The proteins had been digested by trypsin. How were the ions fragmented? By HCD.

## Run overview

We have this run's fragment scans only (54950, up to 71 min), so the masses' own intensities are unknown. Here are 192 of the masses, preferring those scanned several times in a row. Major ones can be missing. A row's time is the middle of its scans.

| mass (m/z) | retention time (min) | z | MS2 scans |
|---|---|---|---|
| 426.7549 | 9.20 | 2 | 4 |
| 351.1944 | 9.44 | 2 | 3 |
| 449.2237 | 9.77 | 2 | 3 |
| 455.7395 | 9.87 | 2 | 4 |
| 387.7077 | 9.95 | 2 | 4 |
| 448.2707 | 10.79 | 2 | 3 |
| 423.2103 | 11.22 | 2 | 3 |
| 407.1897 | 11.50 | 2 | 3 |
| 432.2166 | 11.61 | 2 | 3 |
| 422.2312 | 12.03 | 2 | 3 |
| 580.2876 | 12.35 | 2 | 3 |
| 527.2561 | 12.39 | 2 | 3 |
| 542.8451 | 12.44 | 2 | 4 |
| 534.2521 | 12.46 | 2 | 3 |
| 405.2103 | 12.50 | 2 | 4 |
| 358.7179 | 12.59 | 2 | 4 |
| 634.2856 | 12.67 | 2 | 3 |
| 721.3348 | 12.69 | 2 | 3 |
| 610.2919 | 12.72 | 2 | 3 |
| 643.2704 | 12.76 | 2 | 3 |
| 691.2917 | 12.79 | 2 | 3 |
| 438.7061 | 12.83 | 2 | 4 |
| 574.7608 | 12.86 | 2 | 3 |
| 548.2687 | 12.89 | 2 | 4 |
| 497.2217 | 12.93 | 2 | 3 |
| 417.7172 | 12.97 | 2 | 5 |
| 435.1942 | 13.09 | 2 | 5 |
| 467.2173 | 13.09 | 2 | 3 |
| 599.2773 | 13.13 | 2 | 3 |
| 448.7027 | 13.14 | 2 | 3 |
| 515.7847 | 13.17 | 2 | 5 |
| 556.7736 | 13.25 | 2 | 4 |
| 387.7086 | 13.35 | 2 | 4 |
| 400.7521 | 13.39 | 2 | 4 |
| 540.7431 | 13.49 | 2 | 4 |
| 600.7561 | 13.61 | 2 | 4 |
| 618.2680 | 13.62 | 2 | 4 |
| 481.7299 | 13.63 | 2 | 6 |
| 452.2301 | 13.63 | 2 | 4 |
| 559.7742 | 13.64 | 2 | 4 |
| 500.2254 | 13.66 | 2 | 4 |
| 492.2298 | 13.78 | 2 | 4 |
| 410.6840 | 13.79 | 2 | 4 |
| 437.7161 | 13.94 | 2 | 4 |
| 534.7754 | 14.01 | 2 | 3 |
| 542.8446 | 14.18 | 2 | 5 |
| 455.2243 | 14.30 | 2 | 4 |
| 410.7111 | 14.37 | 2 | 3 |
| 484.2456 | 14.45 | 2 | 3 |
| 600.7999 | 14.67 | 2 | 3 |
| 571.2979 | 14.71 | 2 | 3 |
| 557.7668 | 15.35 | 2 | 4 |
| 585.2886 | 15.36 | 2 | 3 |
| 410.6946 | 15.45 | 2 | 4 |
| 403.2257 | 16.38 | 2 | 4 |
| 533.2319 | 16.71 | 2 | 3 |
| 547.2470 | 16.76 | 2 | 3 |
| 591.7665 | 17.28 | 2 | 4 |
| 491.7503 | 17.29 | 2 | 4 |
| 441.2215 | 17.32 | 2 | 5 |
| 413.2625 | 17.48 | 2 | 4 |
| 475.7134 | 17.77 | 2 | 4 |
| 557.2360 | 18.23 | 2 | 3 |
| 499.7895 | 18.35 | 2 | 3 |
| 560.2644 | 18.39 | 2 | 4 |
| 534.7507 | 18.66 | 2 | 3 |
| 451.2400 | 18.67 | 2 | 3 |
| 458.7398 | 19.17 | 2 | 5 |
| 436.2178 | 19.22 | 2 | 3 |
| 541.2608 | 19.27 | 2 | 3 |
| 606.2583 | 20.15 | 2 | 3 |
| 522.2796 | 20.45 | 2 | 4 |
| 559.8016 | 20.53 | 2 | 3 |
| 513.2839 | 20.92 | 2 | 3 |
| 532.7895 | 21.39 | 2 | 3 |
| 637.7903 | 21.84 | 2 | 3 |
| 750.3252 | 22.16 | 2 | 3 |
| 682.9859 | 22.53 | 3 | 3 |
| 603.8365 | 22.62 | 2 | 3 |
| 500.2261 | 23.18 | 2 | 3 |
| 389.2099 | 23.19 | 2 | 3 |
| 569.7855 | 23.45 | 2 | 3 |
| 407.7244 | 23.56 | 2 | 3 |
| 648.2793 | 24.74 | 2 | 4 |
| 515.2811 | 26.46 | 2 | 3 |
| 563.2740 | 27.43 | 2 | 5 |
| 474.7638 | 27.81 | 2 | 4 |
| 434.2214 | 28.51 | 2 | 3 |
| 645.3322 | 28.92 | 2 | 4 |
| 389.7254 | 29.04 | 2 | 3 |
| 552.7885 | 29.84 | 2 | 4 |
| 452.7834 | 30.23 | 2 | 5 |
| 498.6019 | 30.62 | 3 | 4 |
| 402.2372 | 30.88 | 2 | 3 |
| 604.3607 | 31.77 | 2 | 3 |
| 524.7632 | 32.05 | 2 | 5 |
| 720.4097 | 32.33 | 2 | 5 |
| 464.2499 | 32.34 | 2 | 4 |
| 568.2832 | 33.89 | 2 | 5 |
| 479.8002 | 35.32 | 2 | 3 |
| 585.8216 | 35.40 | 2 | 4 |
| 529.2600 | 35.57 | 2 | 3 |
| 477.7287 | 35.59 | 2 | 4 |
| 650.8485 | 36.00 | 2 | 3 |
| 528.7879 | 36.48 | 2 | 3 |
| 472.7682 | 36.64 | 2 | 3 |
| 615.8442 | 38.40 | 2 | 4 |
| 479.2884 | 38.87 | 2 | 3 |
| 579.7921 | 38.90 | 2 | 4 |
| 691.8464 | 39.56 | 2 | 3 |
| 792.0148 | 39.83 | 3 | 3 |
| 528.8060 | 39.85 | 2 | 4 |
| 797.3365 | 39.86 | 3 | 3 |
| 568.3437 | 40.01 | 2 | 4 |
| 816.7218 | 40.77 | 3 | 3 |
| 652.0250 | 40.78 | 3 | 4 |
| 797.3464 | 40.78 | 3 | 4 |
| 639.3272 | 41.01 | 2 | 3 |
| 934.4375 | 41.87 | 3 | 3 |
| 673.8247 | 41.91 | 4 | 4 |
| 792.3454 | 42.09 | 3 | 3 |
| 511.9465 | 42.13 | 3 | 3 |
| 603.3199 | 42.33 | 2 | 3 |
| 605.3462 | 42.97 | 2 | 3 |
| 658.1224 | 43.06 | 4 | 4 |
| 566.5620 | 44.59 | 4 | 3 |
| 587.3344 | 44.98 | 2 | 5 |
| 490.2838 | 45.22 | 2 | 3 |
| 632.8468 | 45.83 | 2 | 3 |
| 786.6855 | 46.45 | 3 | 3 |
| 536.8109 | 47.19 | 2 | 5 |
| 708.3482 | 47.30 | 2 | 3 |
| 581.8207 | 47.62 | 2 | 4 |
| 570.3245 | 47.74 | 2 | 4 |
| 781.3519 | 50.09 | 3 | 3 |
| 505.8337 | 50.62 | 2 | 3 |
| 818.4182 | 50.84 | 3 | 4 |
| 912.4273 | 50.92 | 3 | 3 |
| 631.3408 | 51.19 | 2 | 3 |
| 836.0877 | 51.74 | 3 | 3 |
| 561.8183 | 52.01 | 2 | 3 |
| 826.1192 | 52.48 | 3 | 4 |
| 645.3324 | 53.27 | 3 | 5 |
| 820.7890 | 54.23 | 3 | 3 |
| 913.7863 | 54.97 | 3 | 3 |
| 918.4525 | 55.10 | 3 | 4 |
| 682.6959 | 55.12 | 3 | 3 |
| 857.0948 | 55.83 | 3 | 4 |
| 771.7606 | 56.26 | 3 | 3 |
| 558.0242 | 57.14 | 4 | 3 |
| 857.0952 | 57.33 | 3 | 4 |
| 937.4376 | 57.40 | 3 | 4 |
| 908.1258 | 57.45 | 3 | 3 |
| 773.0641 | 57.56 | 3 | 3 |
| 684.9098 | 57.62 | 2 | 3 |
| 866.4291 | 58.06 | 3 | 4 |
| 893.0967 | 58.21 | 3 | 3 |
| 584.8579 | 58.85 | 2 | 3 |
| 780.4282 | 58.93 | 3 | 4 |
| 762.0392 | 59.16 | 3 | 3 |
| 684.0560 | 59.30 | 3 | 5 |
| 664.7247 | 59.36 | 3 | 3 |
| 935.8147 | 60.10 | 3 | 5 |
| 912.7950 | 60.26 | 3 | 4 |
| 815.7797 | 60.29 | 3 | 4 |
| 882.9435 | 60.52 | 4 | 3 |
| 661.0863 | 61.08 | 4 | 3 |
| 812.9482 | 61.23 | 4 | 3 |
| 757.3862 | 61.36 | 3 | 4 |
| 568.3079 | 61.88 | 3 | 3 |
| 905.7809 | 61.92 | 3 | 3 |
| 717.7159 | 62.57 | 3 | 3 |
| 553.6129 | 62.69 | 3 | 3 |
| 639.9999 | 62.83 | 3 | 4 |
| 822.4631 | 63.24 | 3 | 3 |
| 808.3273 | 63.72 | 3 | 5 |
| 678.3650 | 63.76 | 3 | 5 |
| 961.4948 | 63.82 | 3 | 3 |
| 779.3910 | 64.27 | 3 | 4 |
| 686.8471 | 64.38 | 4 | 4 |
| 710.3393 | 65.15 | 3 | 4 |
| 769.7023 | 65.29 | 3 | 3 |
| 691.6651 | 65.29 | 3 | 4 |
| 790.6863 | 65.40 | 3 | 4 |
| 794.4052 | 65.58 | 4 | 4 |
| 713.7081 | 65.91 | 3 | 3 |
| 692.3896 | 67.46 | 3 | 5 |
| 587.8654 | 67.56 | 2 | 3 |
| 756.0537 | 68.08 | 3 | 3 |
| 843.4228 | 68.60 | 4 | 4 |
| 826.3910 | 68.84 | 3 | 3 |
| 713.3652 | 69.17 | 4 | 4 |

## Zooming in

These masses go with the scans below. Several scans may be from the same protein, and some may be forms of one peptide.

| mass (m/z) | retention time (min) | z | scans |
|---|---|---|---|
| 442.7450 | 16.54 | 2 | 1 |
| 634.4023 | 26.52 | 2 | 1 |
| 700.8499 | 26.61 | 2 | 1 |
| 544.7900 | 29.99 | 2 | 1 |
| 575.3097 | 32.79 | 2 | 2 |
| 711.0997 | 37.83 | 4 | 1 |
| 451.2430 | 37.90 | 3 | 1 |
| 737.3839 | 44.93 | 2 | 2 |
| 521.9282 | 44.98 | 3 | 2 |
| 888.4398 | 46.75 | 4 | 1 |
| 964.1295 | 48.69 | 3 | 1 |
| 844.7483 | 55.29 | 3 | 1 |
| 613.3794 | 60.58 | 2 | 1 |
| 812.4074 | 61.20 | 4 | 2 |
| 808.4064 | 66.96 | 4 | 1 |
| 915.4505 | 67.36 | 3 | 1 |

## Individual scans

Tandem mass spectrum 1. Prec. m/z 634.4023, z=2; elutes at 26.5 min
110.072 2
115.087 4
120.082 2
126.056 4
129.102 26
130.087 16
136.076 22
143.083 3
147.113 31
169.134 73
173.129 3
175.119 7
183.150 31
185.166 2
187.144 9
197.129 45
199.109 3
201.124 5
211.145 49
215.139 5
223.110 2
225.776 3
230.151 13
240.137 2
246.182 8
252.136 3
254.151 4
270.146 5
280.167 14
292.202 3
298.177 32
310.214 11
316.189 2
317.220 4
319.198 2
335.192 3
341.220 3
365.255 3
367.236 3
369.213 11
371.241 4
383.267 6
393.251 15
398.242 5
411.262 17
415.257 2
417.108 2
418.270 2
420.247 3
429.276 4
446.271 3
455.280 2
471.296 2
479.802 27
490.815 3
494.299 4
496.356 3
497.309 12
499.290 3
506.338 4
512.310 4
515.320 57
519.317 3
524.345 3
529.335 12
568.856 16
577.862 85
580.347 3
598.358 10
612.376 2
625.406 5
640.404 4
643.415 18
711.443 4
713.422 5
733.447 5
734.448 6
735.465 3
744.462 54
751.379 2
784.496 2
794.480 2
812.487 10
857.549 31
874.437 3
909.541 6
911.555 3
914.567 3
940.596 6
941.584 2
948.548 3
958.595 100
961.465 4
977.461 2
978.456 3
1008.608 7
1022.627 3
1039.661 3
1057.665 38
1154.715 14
Matched peaks: 147.113 -> y1 +K | 246.182 -> y2 +V | 317.220 -> y3 +A | 418.270 -> y4 +T | 515.320 -> y5 +P | 643.415 -> y6 +K | 744.462 -> y7 +T | 857.549 -> y8 +I | 429.276 -> y8(2+) | 958.595 -> y9 +T | 479.802 -> y9(2+) | 1057.665 -> y10 +V | 529.335 -> y10(2+) | 1154.715 -> y11 +P | 577.862 -> y11(2+) | 211.145 -> b2 +IP | 310.214 -> b3 +V | 411.262 -> b4 +T | 524.345 -> b5 +I | 1022.627 -> b10 | 129.102 -> y1-18 | 130.087 -> y1-17 | 497.309 -> y5-18 | 1039.661 -> y10-18 | 568.856 -> y11-18(2+) | 292.202 -> b3-18 | 393.251 -> b4-18 | 506.338 -> b5-18 | 183.150 -> a2 | 383.267 -> a4 | 169.134 -> internal PV-28 | 173.129 -> internal VT-28 | 187.144 -> internal TI-28 | 197.129 -> internal PV | 199.109 -> internal PT | 201.124 -> internal VT | 215.139 -> internal TI | 230.151 -> internal TK | 252.136 -> internal PTA-18 | 270.146 -> internal PTA | 280.167 -> internal PVT-18 | 298.177 -> internal PVT | 316.189 -> internal TIT | 369.213 -> internal PTAV | 398.242 -> internal KPTA | 415.257 -> internal VTIT | 512.310 -> internal PVTIT | 640.404 -> internal PVTITK
Candidates, best first:
1. IPVTITKPTAVK (confident)

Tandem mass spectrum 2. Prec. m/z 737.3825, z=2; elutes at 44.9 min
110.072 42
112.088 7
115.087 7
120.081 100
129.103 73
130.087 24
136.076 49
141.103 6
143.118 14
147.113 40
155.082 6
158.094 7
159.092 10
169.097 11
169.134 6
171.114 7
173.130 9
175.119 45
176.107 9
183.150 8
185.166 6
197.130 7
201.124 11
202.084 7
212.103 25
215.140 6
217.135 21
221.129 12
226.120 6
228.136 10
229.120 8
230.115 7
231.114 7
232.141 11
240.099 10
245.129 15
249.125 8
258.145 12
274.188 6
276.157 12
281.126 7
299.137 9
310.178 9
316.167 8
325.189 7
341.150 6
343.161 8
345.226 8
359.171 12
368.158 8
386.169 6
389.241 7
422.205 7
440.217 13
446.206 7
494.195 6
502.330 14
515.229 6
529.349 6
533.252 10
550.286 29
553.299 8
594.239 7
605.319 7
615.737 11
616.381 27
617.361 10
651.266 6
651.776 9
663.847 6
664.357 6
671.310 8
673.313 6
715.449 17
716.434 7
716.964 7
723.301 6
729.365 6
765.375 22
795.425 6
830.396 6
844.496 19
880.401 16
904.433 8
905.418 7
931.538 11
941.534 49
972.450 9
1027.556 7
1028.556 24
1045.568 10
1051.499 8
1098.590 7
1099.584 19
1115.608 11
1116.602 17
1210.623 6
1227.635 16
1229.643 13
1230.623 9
Matched peaks: 147.113 -> y1 +K | 276.157 -> y2 +E | 389.241 -> y3 +L | 502.330 -> y4 +L | 617.361 -> y5 +D | 941.534 -> y9 | 1028.556 -> y10 +S | 1115.608 -> y11 +S | 1229.643 -> y12 +N | 663.847 -> y13(2+) +P | 245.129 -> b2 +FP | 359.171 -> b3 +N | 446.206 -> b4 +S | 972.450 -> b10 | 129.103 -> y1-18 | 130.087 -> y1-17 | 258.145 -> y2-18 | 515.229 -> b5-18 | 217.135 -> a2 | 226.120 -> internal PGA | 228.136 -> internal GAV | 281.126 -> internal PNS-18 | 299.137 -> internal PNS | 325.189 -> internal PGAV | 343.161 -> internal GAVD | 386.169 -> internal PNSS | 440.217 -> internal PGAVD | 553.299 -> internal PGAVDL | 120.081 -> Imm-F
Candidates, best first:
1. FPNSSPGAVDLLEK (confident)

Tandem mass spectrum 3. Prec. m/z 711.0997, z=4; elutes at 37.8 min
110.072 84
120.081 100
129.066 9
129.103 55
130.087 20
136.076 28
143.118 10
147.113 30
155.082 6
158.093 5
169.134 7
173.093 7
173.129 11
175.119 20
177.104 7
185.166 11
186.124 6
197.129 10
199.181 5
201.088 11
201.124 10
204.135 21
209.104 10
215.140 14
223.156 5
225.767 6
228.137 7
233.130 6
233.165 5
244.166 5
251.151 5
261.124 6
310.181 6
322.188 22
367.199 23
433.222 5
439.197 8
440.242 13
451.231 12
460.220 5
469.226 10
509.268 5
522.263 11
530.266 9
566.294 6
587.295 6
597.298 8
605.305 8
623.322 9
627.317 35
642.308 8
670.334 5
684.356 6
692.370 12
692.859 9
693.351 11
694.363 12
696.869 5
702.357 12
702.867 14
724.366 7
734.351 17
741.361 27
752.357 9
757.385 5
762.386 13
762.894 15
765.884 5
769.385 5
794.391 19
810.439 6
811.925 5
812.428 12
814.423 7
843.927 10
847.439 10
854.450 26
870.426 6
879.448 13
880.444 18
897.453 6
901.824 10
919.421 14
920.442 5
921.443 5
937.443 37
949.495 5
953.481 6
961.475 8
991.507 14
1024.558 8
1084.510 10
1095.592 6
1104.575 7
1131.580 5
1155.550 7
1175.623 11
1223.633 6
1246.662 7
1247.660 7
Matched peaks: 147.113 -> y1 +K | 204.135 -> y2 +G | 367.199 -> y3 +Y | 530.266 -> y4 +Y | 627.317 -> y5 +P | 741.361 -> y6 +N | 854.450 -> y7 +I | 991.507 -> y8 +H | 1104.575 -> y9 +L | 1175.623 -> y10 +A | 1246.662 -> y11 +A | 692.370 -> y12(2+) +H | 765.884 -> y13(2+) +M(+15.99) | 794.391 -> y14(2+) +G | 843.927 -> y15(2+) +V | 879.448 -> y16(2+) +A | 201.088 -> b2 +EA | 451.231 -> b4 +IH | 522.263 -> b5 +A | 623.322 -> b6 +T | 752.357 -> b7 +E | 937.443 -> b9 +QG | 469.226 -> b9(2+) | 1084.510 -> b10 +F | 1155.550 -> b11 +A | 129.103 -> y1-18 | 130.087 -> y1-17 | 186.124 -> y2-18 | 811.925 -> y15-64(2+) | 433.222 -> b4-18 | 605.305 -> b6-18 | 734.351 -> b7-18 | 919.421 -> b9-18 | 460.220 -> b9-18(2+) | 173.093 -> a2 | 724.366 -> a7 | 209.104 -> internal HA | 223.156 -> internal IH-28 | 228.137 -> internal IN | 233.130 -> internal PY-28 | 251.151 -> internal IH | 261.124 -> internal PY | 322.188 -> internal AIH | 439.197 -> internal HATE | 110.072 -> Imm-H | 120.081 -> Imm-F | 136.076 -> Imm-Y | 1247.660 -> y11 13C
Candidates, best first:
1. EAIHATEQGFAVGM(+15.99)HAALHINPYYGK (confident)

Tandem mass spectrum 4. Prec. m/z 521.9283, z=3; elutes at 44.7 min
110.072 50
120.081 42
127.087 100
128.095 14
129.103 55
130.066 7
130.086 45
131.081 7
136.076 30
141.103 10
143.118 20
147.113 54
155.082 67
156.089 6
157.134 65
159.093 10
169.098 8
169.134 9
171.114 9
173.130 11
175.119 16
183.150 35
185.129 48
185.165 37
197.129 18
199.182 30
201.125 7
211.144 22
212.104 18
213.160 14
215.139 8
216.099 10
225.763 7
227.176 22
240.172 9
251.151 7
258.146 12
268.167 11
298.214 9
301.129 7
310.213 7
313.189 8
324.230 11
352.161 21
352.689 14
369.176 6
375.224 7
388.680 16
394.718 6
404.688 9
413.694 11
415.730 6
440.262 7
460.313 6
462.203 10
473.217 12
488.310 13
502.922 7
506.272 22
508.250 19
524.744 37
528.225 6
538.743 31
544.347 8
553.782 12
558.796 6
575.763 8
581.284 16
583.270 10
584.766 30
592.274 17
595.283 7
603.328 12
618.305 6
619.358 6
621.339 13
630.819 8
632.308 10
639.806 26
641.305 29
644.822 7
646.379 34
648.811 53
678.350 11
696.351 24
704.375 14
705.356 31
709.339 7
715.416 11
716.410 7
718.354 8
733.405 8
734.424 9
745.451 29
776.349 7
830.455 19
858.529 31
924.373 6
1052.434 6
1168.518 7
Matched peaks: none made
Candidates, best first: unidentified

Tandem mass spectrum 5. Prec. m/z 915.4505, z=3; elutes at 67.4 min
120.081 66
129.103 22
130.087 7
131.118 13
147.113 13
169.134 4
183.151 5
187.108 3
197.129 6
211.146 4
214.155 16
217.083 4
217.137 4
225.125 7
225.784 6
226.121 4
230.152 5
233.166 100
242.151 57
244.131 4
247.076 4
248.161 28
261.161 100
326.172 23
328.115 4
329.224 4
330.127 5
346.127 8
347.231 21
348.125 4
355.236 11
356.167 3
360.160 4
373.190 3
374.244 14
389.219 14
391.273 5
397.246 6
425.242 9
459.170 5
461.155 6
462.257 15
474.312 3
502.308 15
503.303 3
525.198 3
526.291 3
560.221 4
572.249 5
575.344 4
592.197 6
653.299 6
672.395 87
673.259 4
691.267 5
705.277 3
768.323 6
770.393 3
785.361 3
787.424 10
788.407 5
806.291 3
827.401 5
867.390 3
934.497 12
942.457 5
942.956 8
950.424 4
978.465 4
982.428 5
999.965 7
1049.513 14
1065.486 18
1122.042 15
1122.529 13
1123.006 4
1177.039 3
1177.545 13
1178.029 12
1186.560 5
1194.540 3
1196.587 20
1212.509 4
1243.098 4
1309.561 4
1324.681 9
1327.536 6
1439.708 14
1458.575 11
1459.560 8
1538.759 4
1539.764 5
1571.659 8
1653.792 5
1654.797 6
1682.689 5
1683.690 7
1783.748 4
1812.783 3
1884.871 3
Matched peaks: 147.113 -> y1 +K | 248.161 -> y2 +T | 347.231 -> y3 +V | 462.257 -> y4 +D | 575.344 -> y5 +L | 672.395 -> y6 +P | 787.424 -> y7 +D | 934.497 -> y8 +F | 1049.513 -> y9 +D | 1196.587 -> y10 +F | 1324.681 -> y11 +K | 1439.708 -> y12 +D | 1653.792 -> y14 +DV | 827.401 -> y14(2+) | 942.457 -> y16(2+) +TE | 999.965 -> y17(2+) +D | 1065.486 -> y18(2+) +M | 1122.042 -> y19(2+) +I | 261.161 -> b2 +LF | 374.244 -> b3 +I | 502.308 -> b4 +Q | 129.103 -> y1-18 | 130.087 -> y1-17 | 230.152 -> y2-18 | 329.224 -> y3-18 | 770.393 -> y7-17 | 1177.039 -> y20-18(2+) | 1177.545 -> y20-17(2+) | 233.166 -> a2 | 474.312 -> a4 | 183.151 -> internal PL-28 | 211.146 -> internal PL | 214.155 -> internal IQ-28 | 217.083 -> internal DT | 242.151 -> internal IQ | 244.131 -> internal DK | 247.076 -> internal MD | 326.172 -> internal DPL | 328.115 -> internal DTE-18 | 346.127 -> internal DTE | 348.125 -> internal MDT | 355.236 -> internal IQI | 360.160 -> internal IMD | 373.190 -> internal QIM | 389.219 -> internal FIQ | 425.242 -> internal PLDV | 459.170 -> internal EDVD | 461.155 -> internal DTED | 525.198 -> internal FDFD | 526.291 -> internal PLDVT | 120.081 -> Imm-F | 942.956 -> y16(2+) 13C | 1654.797 -> y14 13C
Candidates, best first:
1. LFIQIMDTEDVDKFDFDPLDVTK (confident)

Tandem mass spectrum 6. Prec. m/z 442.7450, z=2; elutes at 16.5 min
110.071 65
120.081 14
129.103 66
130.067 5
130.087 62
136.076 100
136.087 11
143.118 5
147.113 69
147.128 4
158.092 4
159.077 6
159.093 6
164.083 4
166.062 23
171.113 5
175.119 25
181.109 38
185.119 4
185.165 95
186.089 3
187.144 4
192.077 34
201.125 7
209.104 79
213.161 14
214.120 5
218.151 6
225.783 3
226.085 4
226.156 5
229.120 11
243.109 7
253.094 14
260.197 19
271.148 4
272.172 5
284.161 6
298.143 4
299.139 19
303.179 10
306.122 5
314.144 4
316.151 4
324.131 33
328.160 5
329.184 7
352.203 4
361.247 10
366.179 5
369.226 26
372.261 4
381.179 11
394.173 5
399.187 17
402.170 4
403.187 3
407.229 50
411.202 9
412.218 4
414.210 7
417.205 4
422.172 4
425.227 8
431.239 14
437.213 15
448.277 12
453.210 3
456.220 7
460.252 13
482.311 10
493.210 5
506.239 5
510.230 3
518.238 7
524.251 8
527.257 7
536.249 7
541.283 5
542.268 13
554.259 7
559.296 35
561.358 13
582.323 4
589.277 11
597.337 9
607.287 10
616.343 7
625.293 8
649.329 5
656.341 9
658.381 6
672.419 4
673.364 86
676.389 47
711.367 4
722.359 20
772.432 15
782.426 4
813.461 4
Matched peaks: 147.113 -> y1 +K | 260.197 -> y2 +L | 361.247 -> y3 +T | 448.277 -> y4 +S | 561.358 -> y5 +L | 676.389 -> y6 +D | 407.229 -> y7(2+) +H | 209.104 -> b2 +AH | 324.131 -> b3 +D | 437.213 -> b4 +L | 524.251 -> b5 +S | 625.293 -> b6 +T | 129.103 -> y1-18 | 130.087 -> y1-17 | 658.381 -> y6-18 | 306.122 -> b3-18 | 506.239 -> b5-18 | 607.287 -> b6-18 | 181.109 -> a2 | 298.143 -> internal DLS-18 | 316.151 -> internal DLS | 366.179 -> internal HDL | 453.210 -> internal HDLS | 110.071 -> Imm-H
Candidates, best first:
1. AHDLSTLK (confident)

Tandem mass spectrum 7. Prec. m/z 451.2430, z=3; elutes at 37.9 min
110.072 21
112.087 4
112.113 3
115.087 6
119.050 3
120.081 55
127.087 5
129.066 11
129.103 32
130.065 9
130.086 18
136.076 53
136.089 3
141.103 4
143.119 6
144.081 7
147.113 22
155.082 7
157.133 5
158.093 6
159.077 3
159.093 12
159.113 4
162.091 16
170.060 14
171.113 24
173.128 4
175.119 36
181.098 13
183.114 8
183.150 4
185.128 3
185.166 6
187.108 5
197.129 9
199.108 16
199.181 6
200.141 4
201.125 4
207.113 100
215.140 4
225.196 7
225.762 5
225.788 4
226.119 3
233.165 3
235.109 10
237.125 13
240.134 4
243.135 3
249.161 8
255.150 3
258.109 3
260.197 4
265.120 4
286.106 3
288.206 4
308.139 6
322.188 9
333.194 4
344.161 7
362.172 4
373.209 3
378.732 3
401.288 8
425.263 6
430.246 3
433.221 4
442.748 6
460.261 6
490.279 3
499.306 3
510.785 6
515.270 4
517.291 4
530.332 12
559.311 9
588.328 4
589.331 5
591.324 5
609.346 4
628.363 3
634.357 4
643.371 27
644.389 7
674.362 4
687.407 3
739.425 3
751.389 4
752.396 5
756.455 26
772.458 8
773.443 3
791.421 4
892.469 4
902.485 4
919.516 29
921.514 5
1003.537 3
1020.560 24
Matched peaks: 147.113 -> y1 +K | 333.194 -> y2 +W | 430.246 -> y3 +P | 643.371 -> y5 +GR | 322.188 -> y5(2+) | 756.455 -> y6 +L | 378.732 -> y6(2+) | 919.516 -> y7 +Y | 460.261 -> y7(2+) | 1020.560 -> y8 +T | 510.785 -> y8(2+) | 559.311 -> y9(2+) +P | 373.209 -> y9(3+) | 235.109 -> b2 +SF | 129.103 -> y1-18 | 130.086 -> y1-17 | 739.425 -> y6-17 | 902.485 -> y7-17 | 1003.537 -> y8-17 | 207.113 -> a2 | 143.119 -> internal LG-28 | 171.113 -> internal LG | 181.098 -> internal PT-18 | 199.108 -> internal PT | 237.125 -> internal TY-28 | 265.120 -> internal TY | 344.161 -> internal PTY-18 | 362.172 -> internal PTY | 490.279 -> internal YLGR | 112.087 -> Imm-R-17 | 120.081 -> Imm-F | 136.076 -> Imm-Y | 159.093 -> Imm-W
Candidates, best first:
1. SFPTYLGRPWK (confident)

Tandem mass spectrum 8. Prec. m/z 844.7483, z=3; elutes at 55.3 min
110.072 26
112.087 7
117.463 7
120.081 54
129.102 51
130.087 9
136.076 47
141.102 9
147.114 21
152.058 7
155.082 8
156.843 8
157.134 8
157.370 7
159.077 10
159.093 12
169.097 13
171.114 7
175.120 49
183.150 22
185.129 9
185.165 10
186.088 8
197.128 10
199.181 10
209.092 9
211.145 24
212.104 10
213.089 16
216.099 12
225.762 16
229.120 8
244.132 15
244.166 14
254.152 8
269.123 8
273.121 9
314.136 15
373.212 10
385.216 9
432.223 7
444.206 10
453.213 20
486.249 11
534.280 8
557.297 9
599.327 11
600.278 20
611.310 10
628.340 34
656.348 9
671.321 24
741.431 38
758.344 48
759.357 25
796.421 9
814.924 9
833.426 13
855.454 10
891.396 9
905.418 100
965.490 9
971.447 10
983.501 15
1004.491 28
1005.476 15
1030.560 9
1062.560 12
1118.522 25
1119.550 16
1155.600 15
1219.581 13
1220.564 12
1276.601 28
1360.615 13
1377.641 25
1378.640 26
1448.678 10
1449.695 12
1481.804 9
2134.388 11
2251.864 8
Matched peaks: 175.120 -> y1 +R | 453.213 -> y3 +YD | 600.278 -> y4 +F | 671.321 -> y5 +A | 758.344 -> y6 +S | 905.418 -> y7 +F | 1004.491 -> y8 +V | 1118.522 -> y9 +N | 1219.581 -> y10 +T | 1276.601 -> y11 +G | 1377.641 -> y12 +T | 1448.678 -> y13 +A | 244.132 -> b2 +KD | 486.249 -> b4 +EI | 557.297 -> b5 +A | 628.340 -> b6 +A | 855.454 -> b9 +LGG | 983.501 -> b10 +Q | 1155.600 -> b12 +TA | 273.121 -> y2-17 | 444.206 -> y7-18(2+) | 1360.615 -> y12-17 | 611.310 -> b6-17 | 965.490 -> b10-18 | 534.280 -> b11-17(2+) | 157.134 -> internal IA-28 | 159.077 -> internal TG | 171.114 -> internal LG | 185.129 -> internal IA | 186.088 -> internal GQ | 216.099 -> internal TN | 112.087 -> Imm-R-17 | 120.081 -> Imm-F | 136.076 -> Imm-Y | 1378.640 -> y12 13C
Candidates, best first:
1. KDEIAALGGQTATGTNVFSAFYDR (confident)

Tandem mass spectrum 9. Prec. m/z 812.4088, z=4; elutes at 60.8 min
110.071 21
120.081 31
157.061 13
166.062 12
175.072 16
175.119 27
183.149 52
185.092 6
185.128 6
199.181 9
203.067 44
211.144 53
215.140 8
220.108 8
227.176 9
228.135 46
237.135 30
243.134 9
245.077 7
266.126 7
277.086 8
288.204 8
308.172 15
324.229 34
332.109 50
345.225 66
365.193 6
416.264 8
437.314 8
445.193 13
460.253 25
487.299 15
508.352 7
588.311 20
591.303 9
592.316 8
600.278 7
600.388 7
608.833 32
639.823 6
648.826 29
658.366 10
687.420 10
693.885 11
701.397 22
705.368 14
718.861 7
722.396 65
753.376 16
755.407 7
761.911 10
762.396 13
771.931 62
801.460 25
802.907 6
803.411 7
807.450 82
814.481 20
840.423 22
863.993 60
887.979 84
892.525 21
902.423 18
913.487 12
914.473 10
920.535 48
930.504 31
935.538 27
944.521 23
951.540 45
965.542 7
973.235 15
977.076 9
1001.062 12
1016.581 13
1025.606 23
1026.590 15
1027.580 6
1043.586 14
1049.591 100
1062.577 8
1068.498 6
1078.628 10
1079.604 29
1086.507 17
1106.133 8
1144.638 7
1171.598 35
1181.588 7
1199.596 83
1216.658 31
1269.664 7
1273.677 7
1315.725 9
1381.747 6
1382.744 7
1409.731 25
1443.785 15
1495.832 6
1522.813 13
Matched peaks: 175.119 -> y1 +R | 288.204 -> y2 +L | 416.264 -> y3 +Q | 487.299 -> y4 +A | 600.388 -> y5 +L | 687.420 -> y6 +S | 801.460 -> y7 +N | 930.504 -> y8 +E | 1043.586 -> y9 +L | 1144.638 -> y10 +T | 1273.677 -> y11 +E | 237.135 -> b2 +VH | 308.172 -> b3 +A | 718.861 -> b14(2+) | 840.423 -> b17(2+) +SVG | 753.376 -> b15-18(2+) | 802.907 -> b16-18(2+) | 110.071 -> Imm-H | 120.081 -> Imm-F | 803.411 -> b16-18(2+) 13C
Candidates, best first:
1. VHALTDGRDVLDGSSVGFM(+15.99)ETLENSLAQLR (confident)

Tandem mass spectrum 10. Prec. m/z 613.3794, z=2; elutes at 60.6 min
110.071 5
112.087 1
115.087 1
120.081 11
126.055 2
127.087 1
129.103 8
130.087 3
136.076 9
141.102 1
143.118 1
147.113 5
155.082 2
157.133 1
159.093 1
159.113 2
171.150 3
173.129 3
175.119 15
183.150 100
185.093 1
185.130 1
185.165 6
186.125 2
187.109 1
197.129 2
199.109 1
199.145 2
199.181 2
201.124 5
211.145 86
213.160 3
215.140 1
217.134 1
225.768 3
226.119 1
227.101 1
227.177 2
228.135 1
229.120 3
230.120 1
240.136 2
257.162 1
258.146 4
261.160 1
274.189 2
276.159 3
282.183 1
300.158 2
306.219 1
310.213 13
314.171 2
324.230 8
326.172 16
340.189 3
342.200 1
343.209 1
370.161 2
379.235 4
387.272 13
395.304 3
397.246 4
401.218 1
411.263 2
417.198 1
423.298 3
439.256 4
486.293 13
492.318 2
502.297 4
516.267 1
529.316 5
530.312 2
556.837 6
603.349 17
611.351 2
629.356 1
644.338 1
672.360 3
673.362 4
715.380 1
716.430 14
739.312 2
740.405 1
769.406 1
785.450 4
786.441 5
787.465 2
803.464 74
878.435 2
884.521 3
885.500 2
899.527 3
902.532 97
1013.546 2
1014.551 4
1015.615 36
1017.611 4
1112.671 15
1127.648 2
Matched peaks: 175.119 -> y1 +R | 274.189 -> y2 +V | 387.272 -> y3 +L | 502.297 -> y4 +D | 603.349 -> y5 +T | 716.430 -> y6 +I | 803.464 -> y7 +S | 902.532 -> y8 +V | 1015.615 -> y9 +I | 1112.671 -> y10 +P | 556.837 -> y10(2+) | 211.145 -> b2 +IP | 324.230 -> b3 +I | 423.298 -> b4 +V | 257.162 -> y2-17 | 785.450 -> y7-18 | 786.441 -> y7-17 | 884.521 -> y8-18 | 885.500 -> y8-17 | 306.219 -> b3-18 | 492.318 -> b5-18 | 183.150 -> a2 | 395.304 -> a4 | 159.113 -> internal VS-28 | 173.129 -> internal SI-28 | 185.165 -> internal IV-28 | 187.109 -> internal VS | 197.129 -> internal IT-18 | 201.124 -> internal SI | 213.160 -> internal IV | 215.140 -> internal IT | 229.120 -> internal DL | 310.213 -> internal PIV | 397.246 -> internal PIVS | 417.198 -> internal SITD | 112.087 -> Imm-R-17
Candidates, best first:
1. IPIVSITDLVR (confident)

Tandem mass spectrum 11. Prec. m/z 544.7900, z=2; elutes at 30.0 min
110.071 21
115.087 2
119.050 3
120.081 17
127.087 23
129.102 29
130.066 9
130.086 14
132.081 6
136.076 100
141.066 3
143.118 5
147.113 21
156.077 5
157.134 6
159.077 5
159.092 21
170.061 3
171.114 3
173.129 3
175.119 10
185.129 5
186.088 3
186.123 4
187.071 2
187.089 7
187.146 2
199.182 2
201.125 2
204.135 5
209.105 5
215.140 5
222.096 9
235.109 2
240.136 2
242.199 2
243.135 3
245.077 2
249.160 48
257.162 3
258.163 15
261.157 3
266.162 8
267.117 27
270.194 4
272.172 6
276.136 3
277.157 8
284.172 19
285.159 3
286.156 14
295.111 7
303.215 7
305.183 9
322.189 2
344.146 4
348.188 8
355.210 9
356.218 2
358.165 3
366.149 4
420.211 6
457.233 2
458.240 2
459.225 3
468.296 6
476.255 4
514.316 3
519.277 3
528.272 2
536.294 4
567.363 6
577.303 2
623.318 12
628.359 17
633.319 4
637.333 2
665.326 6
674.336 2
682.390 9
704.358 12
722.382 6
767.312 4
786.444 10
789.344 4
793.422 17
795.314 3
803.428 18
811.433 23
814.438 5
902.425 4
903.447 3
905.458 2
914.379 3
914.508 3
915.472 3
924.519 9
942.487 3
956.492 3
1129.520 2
Matched peaks: 147.113 -> y1 +K | 204.135 -> y2 +G | 305.183 -> y3 +T | 420.211 -> y4 +D | 519.277 -> y5 +V | 633.319 -> y6 +N | 704.358 -> y7 +A | 803.428 -> y8 +V | 286.156 -> b2 +VW | 129.102 -> y1-18 | 130.086 -> y1-17 | 186.123 -> y2-18 | 258.163 -> a2 | 159.092 -> Imm-W
Candidates, best first:
1. VWVANVDTGK (confident)

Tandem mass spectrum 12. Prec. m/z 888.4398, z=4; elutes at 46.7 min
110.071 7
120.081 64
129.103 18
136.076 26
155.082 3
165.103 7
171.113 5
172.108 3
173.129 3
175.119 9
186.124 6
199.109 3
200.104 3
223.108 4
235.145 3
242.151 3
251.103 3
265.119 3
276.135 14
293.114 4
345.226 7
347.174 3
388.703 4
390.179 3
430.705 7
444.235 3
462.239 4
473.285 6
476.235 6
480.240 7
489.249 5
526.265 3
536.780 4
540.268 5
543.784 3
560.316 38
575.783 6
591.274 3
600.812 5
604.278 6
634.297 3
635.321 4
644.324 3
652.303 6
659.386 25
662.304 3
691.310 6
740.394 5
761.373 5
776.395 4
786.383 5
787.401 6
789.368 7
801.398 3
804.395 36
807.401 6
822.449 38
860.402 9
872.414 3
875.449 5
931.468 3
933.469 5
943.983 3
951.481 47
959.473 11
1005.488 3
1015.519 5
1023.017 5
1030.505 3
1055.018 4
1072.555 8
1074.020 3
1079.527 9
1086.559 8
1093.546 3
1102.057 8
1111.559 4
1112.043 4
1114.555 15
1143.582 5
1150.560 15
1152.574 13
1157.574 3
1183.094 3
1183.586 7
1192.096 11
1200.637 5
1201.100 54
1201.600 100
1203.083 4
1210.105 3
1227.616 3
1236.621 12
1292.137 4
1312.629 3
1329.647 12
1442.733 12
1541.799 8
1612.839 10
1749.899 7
Matched peaks: 175.119 -> y1 +R | 345.226 -> y3 +GL | 473.285 -> y4 +Q | 560.316 -> y5 +S | 659.386 -> y6 +V | 822.449 -> y7 +Y | 1114.555 -> y9 +YE | 1329.647 -> y11 +QS | 1442.733 -> y12 +L | 1541.799 -> y13 +V | 1612.839 -> y14 +A | 1749.899 -> y15 +H | 875.449 -> y15(2+) | 943.983 -> y16(2+) +H | 1023.017 -> y18(2+) +GT | 1102.057 -> y20(2+) +GT | 1152.574 -> y21(2+) +T | 1201.100 -> y22(2+) +P | 1236.621 -> y23(2+) +A | 186.124 -> b2 +GK | 390.179 -> b4 +GM(+15.99) | 489.249 -> b5 +V | 604.278 -> b6 +D | 691.310 -> b7 +S | 804.395 -> b8 +L | 476.235 -> b9(2+) +F | 1079.527 -> b10 +Q | 540.268 -> b10(2+) | 1150.560 -> b11 +A | 575.783 -> b11(2+) | 1005.488 -> b20(2+) | 1055.018 -> b21(2+) +V | 1111.559 -> b22(2+) +L | 1183.586 -> y10-18 | 1312.629 -> y11-17 | 1093.546 -> y20-17(2+) | 1192.096 -> y22-18(2+) | 1227.616 -> y23-18(2+) | 740.394 -> b8-64 | 786.383 -> b8-18 | 1015.519 -> b10-64 | 1086.559 -> b11-64 | 1210.105 -> b24-18(2+) | 776.395 -> a8 | 171.113 -> internal AV | 172.108 -> internal QA-28 | 199.109 -> internal PT | 200.104 -> internal QA | 223.108 -> internal SY-28 | 242.151 -> internal LQ | 251.103 -> internal SY | 265.119 -> internal YE-28 | 276.135 -> internal FQ | 293.114 -> internal YE | 347.174 -> internal FQA | 110.071 -> Imm-H | 120.081 -> Imm-F | 136.076 -> Imm-Y | 1201.600 -> y22(2+) 13C
Candidates, best first:
1. GKGM(+15.99)VDSLFQAPTGTGTHHAVLQSYEYVSQGLR (confident)

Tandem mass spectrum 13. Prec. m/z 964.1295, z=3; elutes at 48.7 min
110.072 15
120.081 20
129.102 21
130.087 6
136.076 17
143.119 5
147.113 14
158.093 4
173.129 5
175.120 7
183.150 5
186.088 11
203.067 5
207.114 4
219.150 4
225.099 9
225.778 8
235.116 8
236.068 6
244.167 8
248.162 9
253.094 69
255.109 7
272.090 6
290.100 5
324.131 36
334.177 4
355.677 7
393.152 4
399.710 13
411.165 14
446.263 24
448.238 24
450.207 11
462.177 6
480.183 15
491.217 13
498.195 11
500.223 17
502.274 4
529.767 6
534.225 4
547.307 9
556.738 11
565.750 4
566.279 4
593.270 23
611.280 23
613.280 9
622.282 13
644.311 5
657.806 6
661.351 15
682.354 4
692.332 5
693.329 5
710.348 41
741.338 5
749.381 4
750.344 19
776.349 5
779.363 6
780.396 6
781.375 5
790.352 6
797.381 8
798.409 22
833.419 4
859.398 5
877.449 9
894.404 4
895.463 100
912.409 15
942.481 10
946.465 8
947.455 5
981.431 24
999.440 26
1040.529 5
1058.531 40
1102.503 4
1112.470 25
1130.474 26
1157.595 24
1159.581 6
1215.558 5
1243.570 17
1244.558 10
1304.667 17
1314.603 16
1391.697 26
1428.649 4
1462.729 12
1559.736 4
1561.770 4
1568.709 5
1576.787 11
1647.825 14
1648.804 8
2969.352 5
Matched peaks: 147.113 -> y1 +K | 248.162 -> y2 +T | 446.263 -> y4 +PT | 547.307 -> y5 +T | 661.351 -> y6 +N | 798.409 -> y7 +H | 399.710 -> y7(2+) | 895.463 -> y8 +P | 448.238 -> y8(2+) | 1058.531 -> y9 +Y | 529.767 -> y9(2+) | 1157.595 -> y10 +V | 1304.667 -> y11 +F | 1391.697 -> y12 +S | 1462.729 -> y13 +A | 1576.787 -> y14 +N | 1647.825 -> y15 +A | 946.465 -> y17(2+) +ML | 253.094 -> b2 +DH | 324.131 -> b3 +A | 411.165 -> b4 +S | 498.195 -> b5 +S | 611.280 -> b6 +L | 710.348 -> b7 +V | 355.677 -> b7(2+) | 797.381 -> b8 +S | 912.409 -> b9 +D | 999.440 -> b10 +S | 500.223 -> b10(2+) | 1130.474 -> b11 +M | 565.750 -> b11(2+) | 1243.570 -> b12 +L | 622.282 -> b12(2+) | 1314.603 -> b13 +A | 657.806 -> b13(2+) | 1428.649 -> b14 +N | 750.344 -> b15(2+) +A | 129.102 -> y1-18 | 130.087 -> y1-17 | 780.396 -> y7-18 | 877.449 -> y8-18 | 1040.529 -> y9-18 | 1559.736 -> y14-17 | 393.152 -> b4-18 | 480.183 -> b5-18 | 593.270 -> b6-18 | 692.332 -> b7-18 | 779.363 -> b8-18 | 894.404 -> b9-18 | 981.431 -> b10-18 | 491.217 -> b10-18(2+) | 1112.470 -> b11-18 | 556.738 -> b11-18(2+) | 613.280 -> b12-18(2+) | 741.338 -> b15-18(2+) | 1568.709 -> b16-18 | 225.099 -> a2 | 682.354 -> a7 | 158.093 -> internal AN-28 | 186.088 -> internal AN | 203.067 -> internal SD | 272.090 -> internal SDS-18 | 290.100 -> internal SDS | 334.177 -> internal SFV | 110.072 -> Imm-H | 120.081 -> Imm-F | 136.076 -> Imm-Y
Candidates, best first:
1. DHASSLVSDSMLANASFVYPHNTPTTK (confident)

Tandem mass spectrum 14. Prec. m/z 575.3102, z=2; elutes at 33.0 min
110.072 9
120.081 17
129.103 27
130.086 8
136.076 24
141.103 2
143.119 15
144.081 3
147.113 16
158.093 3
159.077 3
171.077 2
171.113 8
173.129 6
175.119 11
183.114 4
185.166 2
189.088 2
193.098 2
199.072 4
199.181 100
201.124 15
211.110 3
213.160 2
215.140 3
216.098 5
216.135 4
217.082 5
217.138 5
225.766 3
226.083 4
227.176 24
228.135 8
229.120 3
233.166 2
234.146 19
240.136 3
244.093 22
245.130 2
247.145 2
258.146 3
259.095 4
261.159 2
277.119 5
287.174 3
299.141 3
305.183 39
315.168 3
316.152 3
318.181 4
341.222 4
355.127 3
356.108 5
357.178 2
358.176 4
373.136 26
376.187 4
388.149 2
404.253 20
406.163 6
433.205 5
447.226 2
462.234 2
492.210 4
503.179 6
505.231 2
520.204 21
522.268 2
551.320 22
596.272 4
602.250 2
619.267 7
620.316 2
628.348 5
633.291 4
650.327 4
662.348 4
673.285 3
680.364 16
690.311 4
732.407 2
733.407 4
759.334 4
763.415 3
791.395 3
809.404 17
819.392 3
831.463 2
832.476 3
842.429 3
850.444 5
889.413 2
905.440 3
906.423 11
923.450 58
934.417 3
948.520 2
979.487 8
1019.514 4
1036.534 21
Matched peaks: 147.113 -> y1 +K | 234.146 -> y2 +S | 305.183 -> y3 +A | 404.253 -> y4 +V | 551.320 -> y5 +F | 680.364 -> y6 +E | 809.404 -> y7 +E | 923.450 -> y8 +N | 1036.534 -> y9 +L | 227.176 -> b2 +IL | 341.222 -> b3 +N | 129.103 -> y1-18 | 130.086 -> y1-17 | 216.135 -> y2-18 | 287.174 -> y3-18 | 662.348 -> y6-18 | 791.395 -> y7-18 | 905.440 -> y8-18 | 906.423 -> y8-17 | 1019.514 -> y9-17 | 199.181 -> a2 | 143.119 -> internal VA-28 | 159.077 -> internal AS | 171.113 -> internal VA | 216.098 -> internal NE-28 | 226.083 -> internal NE-18 | 228.135 -> internal LN | 240.136 -> internal VAS-18 | 244.093 -> internal NE | 247.145 -> internal FV | 258.146 -> internal VAS | 259.095 -> internal EE | 277.119 -> internal EF | 318.181 -> internal FVA | 355.127 -> internal NEE-18 | 357.178 -> internal LNE | 358.176 -> internal EFV-18 | 373.136 -> internal NEE | 376.187 -> internal EFV | 388.149 -> internal EEF-18 | 406.163 -> internal EEF | 447.226 -> internal EFVA | 505.231 -> internal EEFV | 520.204 -> internal NEEF | 120.081 -> Imm-F
Candidates, best first:
1. ILNEEFVASK (confident)

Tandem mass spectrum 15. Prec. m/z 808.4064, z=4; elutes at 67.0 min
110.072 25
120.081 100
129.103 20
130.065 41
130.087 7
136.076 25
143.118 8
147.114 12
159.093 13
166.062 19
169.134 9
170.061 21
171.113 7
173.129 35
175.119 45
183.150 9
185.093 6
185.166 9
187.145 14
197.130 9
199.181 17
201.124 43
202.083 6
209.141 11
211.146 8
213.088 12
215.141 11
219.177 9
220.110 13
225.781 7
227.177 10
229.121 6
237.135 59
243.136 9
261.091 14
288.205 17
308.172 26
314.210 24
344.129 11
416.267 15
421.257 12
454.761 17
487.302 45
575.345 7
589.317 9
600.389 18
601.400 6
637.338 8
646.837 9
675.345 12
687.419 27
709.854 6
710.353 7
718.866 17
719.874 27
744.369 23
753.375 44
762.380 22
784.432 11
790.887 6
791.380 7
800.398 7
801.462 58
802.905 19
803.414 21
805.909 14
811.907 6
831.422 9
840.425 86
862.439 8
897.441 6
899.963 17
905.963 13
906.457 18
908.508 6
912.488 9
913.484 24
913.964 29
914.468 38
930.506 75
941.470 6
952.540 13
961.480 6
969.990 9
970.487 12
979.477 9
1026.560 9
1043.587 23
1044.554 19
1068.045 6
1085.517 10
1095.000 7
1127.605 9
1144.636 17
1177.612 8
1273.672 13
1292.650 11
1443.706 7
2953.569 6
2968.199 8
Compared with scan 9, the neutral mass is about 16.01 Da lighter. Recurring here: scan 9's y4, y5, y6, y7, y8, y9, y10 and y11.
Matched peaks: 175.119 -> y1 +R | 288.205 -> y2 +L | 416.267 -> y3 +Q | 487.302 -> y4 +A | 600.389 -> y5 +L | 687.419 -> y6 +S | 801.462 -> y7 +N | 930.506 -> y8 +E | 1043.587 -> y9 +L | 1144.636 -> y10 +T | 1273.672 -> y11 +E | 941.470 -> y17(2+) | 969.990 -> y18(2+) +G | 237.135 -> b2 +VH | 308.172 -> b3 +A | 421.257 -> b4 +L | 637.338 -> b6 +TD | 589.317 -> b11(2+) | 1292.650 -> b12 +D | 646.837 -> b12(2+) | 675.345 -> b13(2+) +G | 718.866 -> b14(2+) +S | 762.380 -> b15(2+) +S | 811.907 -> b16(2+) +V | 840.425 -> b17(2+) +G | 913.964 -> b18(2+) +F | 979.477 -> b19(2+) +M | 784.432 -> y7-17 | 912.488 -> y8-18 | 913.484 -> y8-17 | 1026.560 -> y9-17 | 1127.605 -> y10-17 | 961.480 -> y18-17(2+) | 709.854 -> b14-18(2+) | 710.353 -> b14-17(2+) | 753.375 -> b15-18(2+) | 802.905 -> b16-18(2+) | 831.422 -> b17-18(2+) | 970.487 -> b19-18(2+) | 1085.517 -> b21-18(2+) | 209.141 -> a2 | 173.129 -> internal SL-28 | 187.145 -> internal LT-28 | 197.130 -> internal LT-18 | 201.124 -> internal SL | 202.083 -> internal NS | 215.141 -> internal LT | 229.121 -> internal LD | 243.136 -> internal LE | 261.091 -> internal ME | 110.072 -> Imm-H | 120.081 -> Imm-F | 803.414 -> b16-18(2+) 13C | 914.468 -> b18(2+) 13C
Candidates, best first:
1. VHALTDGRDVLDGSSVGFMETLENSLAQLR (confident)

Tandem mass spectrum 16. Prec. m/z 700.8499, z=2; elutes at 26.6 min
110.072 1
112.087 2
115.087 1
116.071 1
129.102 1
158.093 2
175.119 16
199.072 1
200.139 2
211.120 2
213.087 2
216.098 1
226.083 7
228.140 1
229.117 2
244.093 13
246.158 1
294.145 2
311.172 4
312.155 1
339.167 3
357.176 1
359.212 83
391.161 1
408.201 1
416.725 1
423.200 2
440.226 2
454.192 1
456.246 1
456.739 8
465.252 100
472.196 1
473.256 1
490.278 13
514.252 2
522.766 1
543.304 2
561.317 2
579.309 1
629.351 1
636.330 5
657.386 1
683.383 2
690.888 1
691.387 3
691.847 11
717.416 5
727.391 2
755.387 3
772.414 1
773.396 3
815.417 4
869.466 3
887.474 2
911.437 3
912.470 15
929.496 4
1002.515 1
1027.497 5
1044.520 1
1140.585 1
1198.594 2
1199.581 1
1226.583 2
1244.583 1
Matched peaks: 175.119 -> y1 +R | 246.158 -> y2 +A | 490.278 -> y4 +PF | 717.416 -> y6 +AR | 359.212 -> y6(2+) | 416.725 -> y7(2+) +D | 929.496 -> y8 +P | 465.252 -> y8(2+) | 1044.520 -> y9 +D | 522.766 -> y9(2+) | 579.309 -> y10(2+) +I | 636.330 -> y11(2+) +N | 244.093 -> b2 +EN | 357.176 -> b3 +I | 1226.583 -> b11 | 158.093 -> y1-17 | 473.256 -> y4-17 | 629.351 -> y5-17 | 815.417 -> y7-17 | 912.470 -> y8-17 | 456.246 -> y8-18(2+) | 456.739 -> y8-17(2+) | 1027.497 -> y9-17 | 514.252 -> y9-17(2+) | 1140.585 -> y10-17 | 226.083 -> b2-18 | 339.167 -> b3-18 | 454.192 -> b4-18 | 216.098 -> a2 | 1198.594 -> a11 | 691.847 -> precursor-18(2+) | 213.087 -> internal DP | 229.117 -> internal ID | 440.226 -> internal PDAR | 112.087 -> Imm-R-17
Candidates, best first:
1. ENIDPDARPFAR (confident)

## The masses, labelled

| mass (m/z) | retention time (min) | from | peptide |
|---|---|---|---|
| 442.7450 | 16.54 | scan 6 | AHDLSTLK |
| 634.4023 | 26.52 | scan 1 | IPVTITKPTAVK |
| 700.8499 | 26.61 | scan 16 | ENIDPDARPFAR |
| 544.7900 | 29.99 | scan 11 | VWVANVDTGK |
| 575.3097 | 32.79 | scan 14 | ILNEEFVASK |
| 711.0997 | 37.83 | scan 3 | EAIHATEQGFAVGM(+15.99)HAALHINPYYGK |
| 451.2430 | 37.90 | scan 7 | SFPTYLGRPWK |
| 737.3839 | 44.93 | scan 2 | FPNSSPGAVDLLEK |
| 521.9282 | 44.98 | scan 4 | unknown |
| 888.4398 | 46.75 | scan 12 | GKGM(+15.99)VDSLFQAPTGTGTHHAVLQSYEYVSQGLR |
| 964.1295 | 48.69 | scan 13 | DHASSLVSDSMLANASFVYPHNTPTTK |
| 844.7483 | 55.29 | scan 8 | KDEIAALGGQTATGTNVFSAFYDR |
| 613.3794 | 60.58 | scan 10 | IPIVSITDLVR |
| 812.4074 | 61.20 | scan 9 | VHALTDGRDVLDGSSVGFM(+15.99)ETLENSLAQLR |
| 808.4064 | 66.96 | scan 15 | VHALTDGRDVLDGSSVGFMETLENSLAQLR |
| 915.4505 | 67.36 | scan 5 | LFIQIMDTEDVDKFDFDPLDVTK |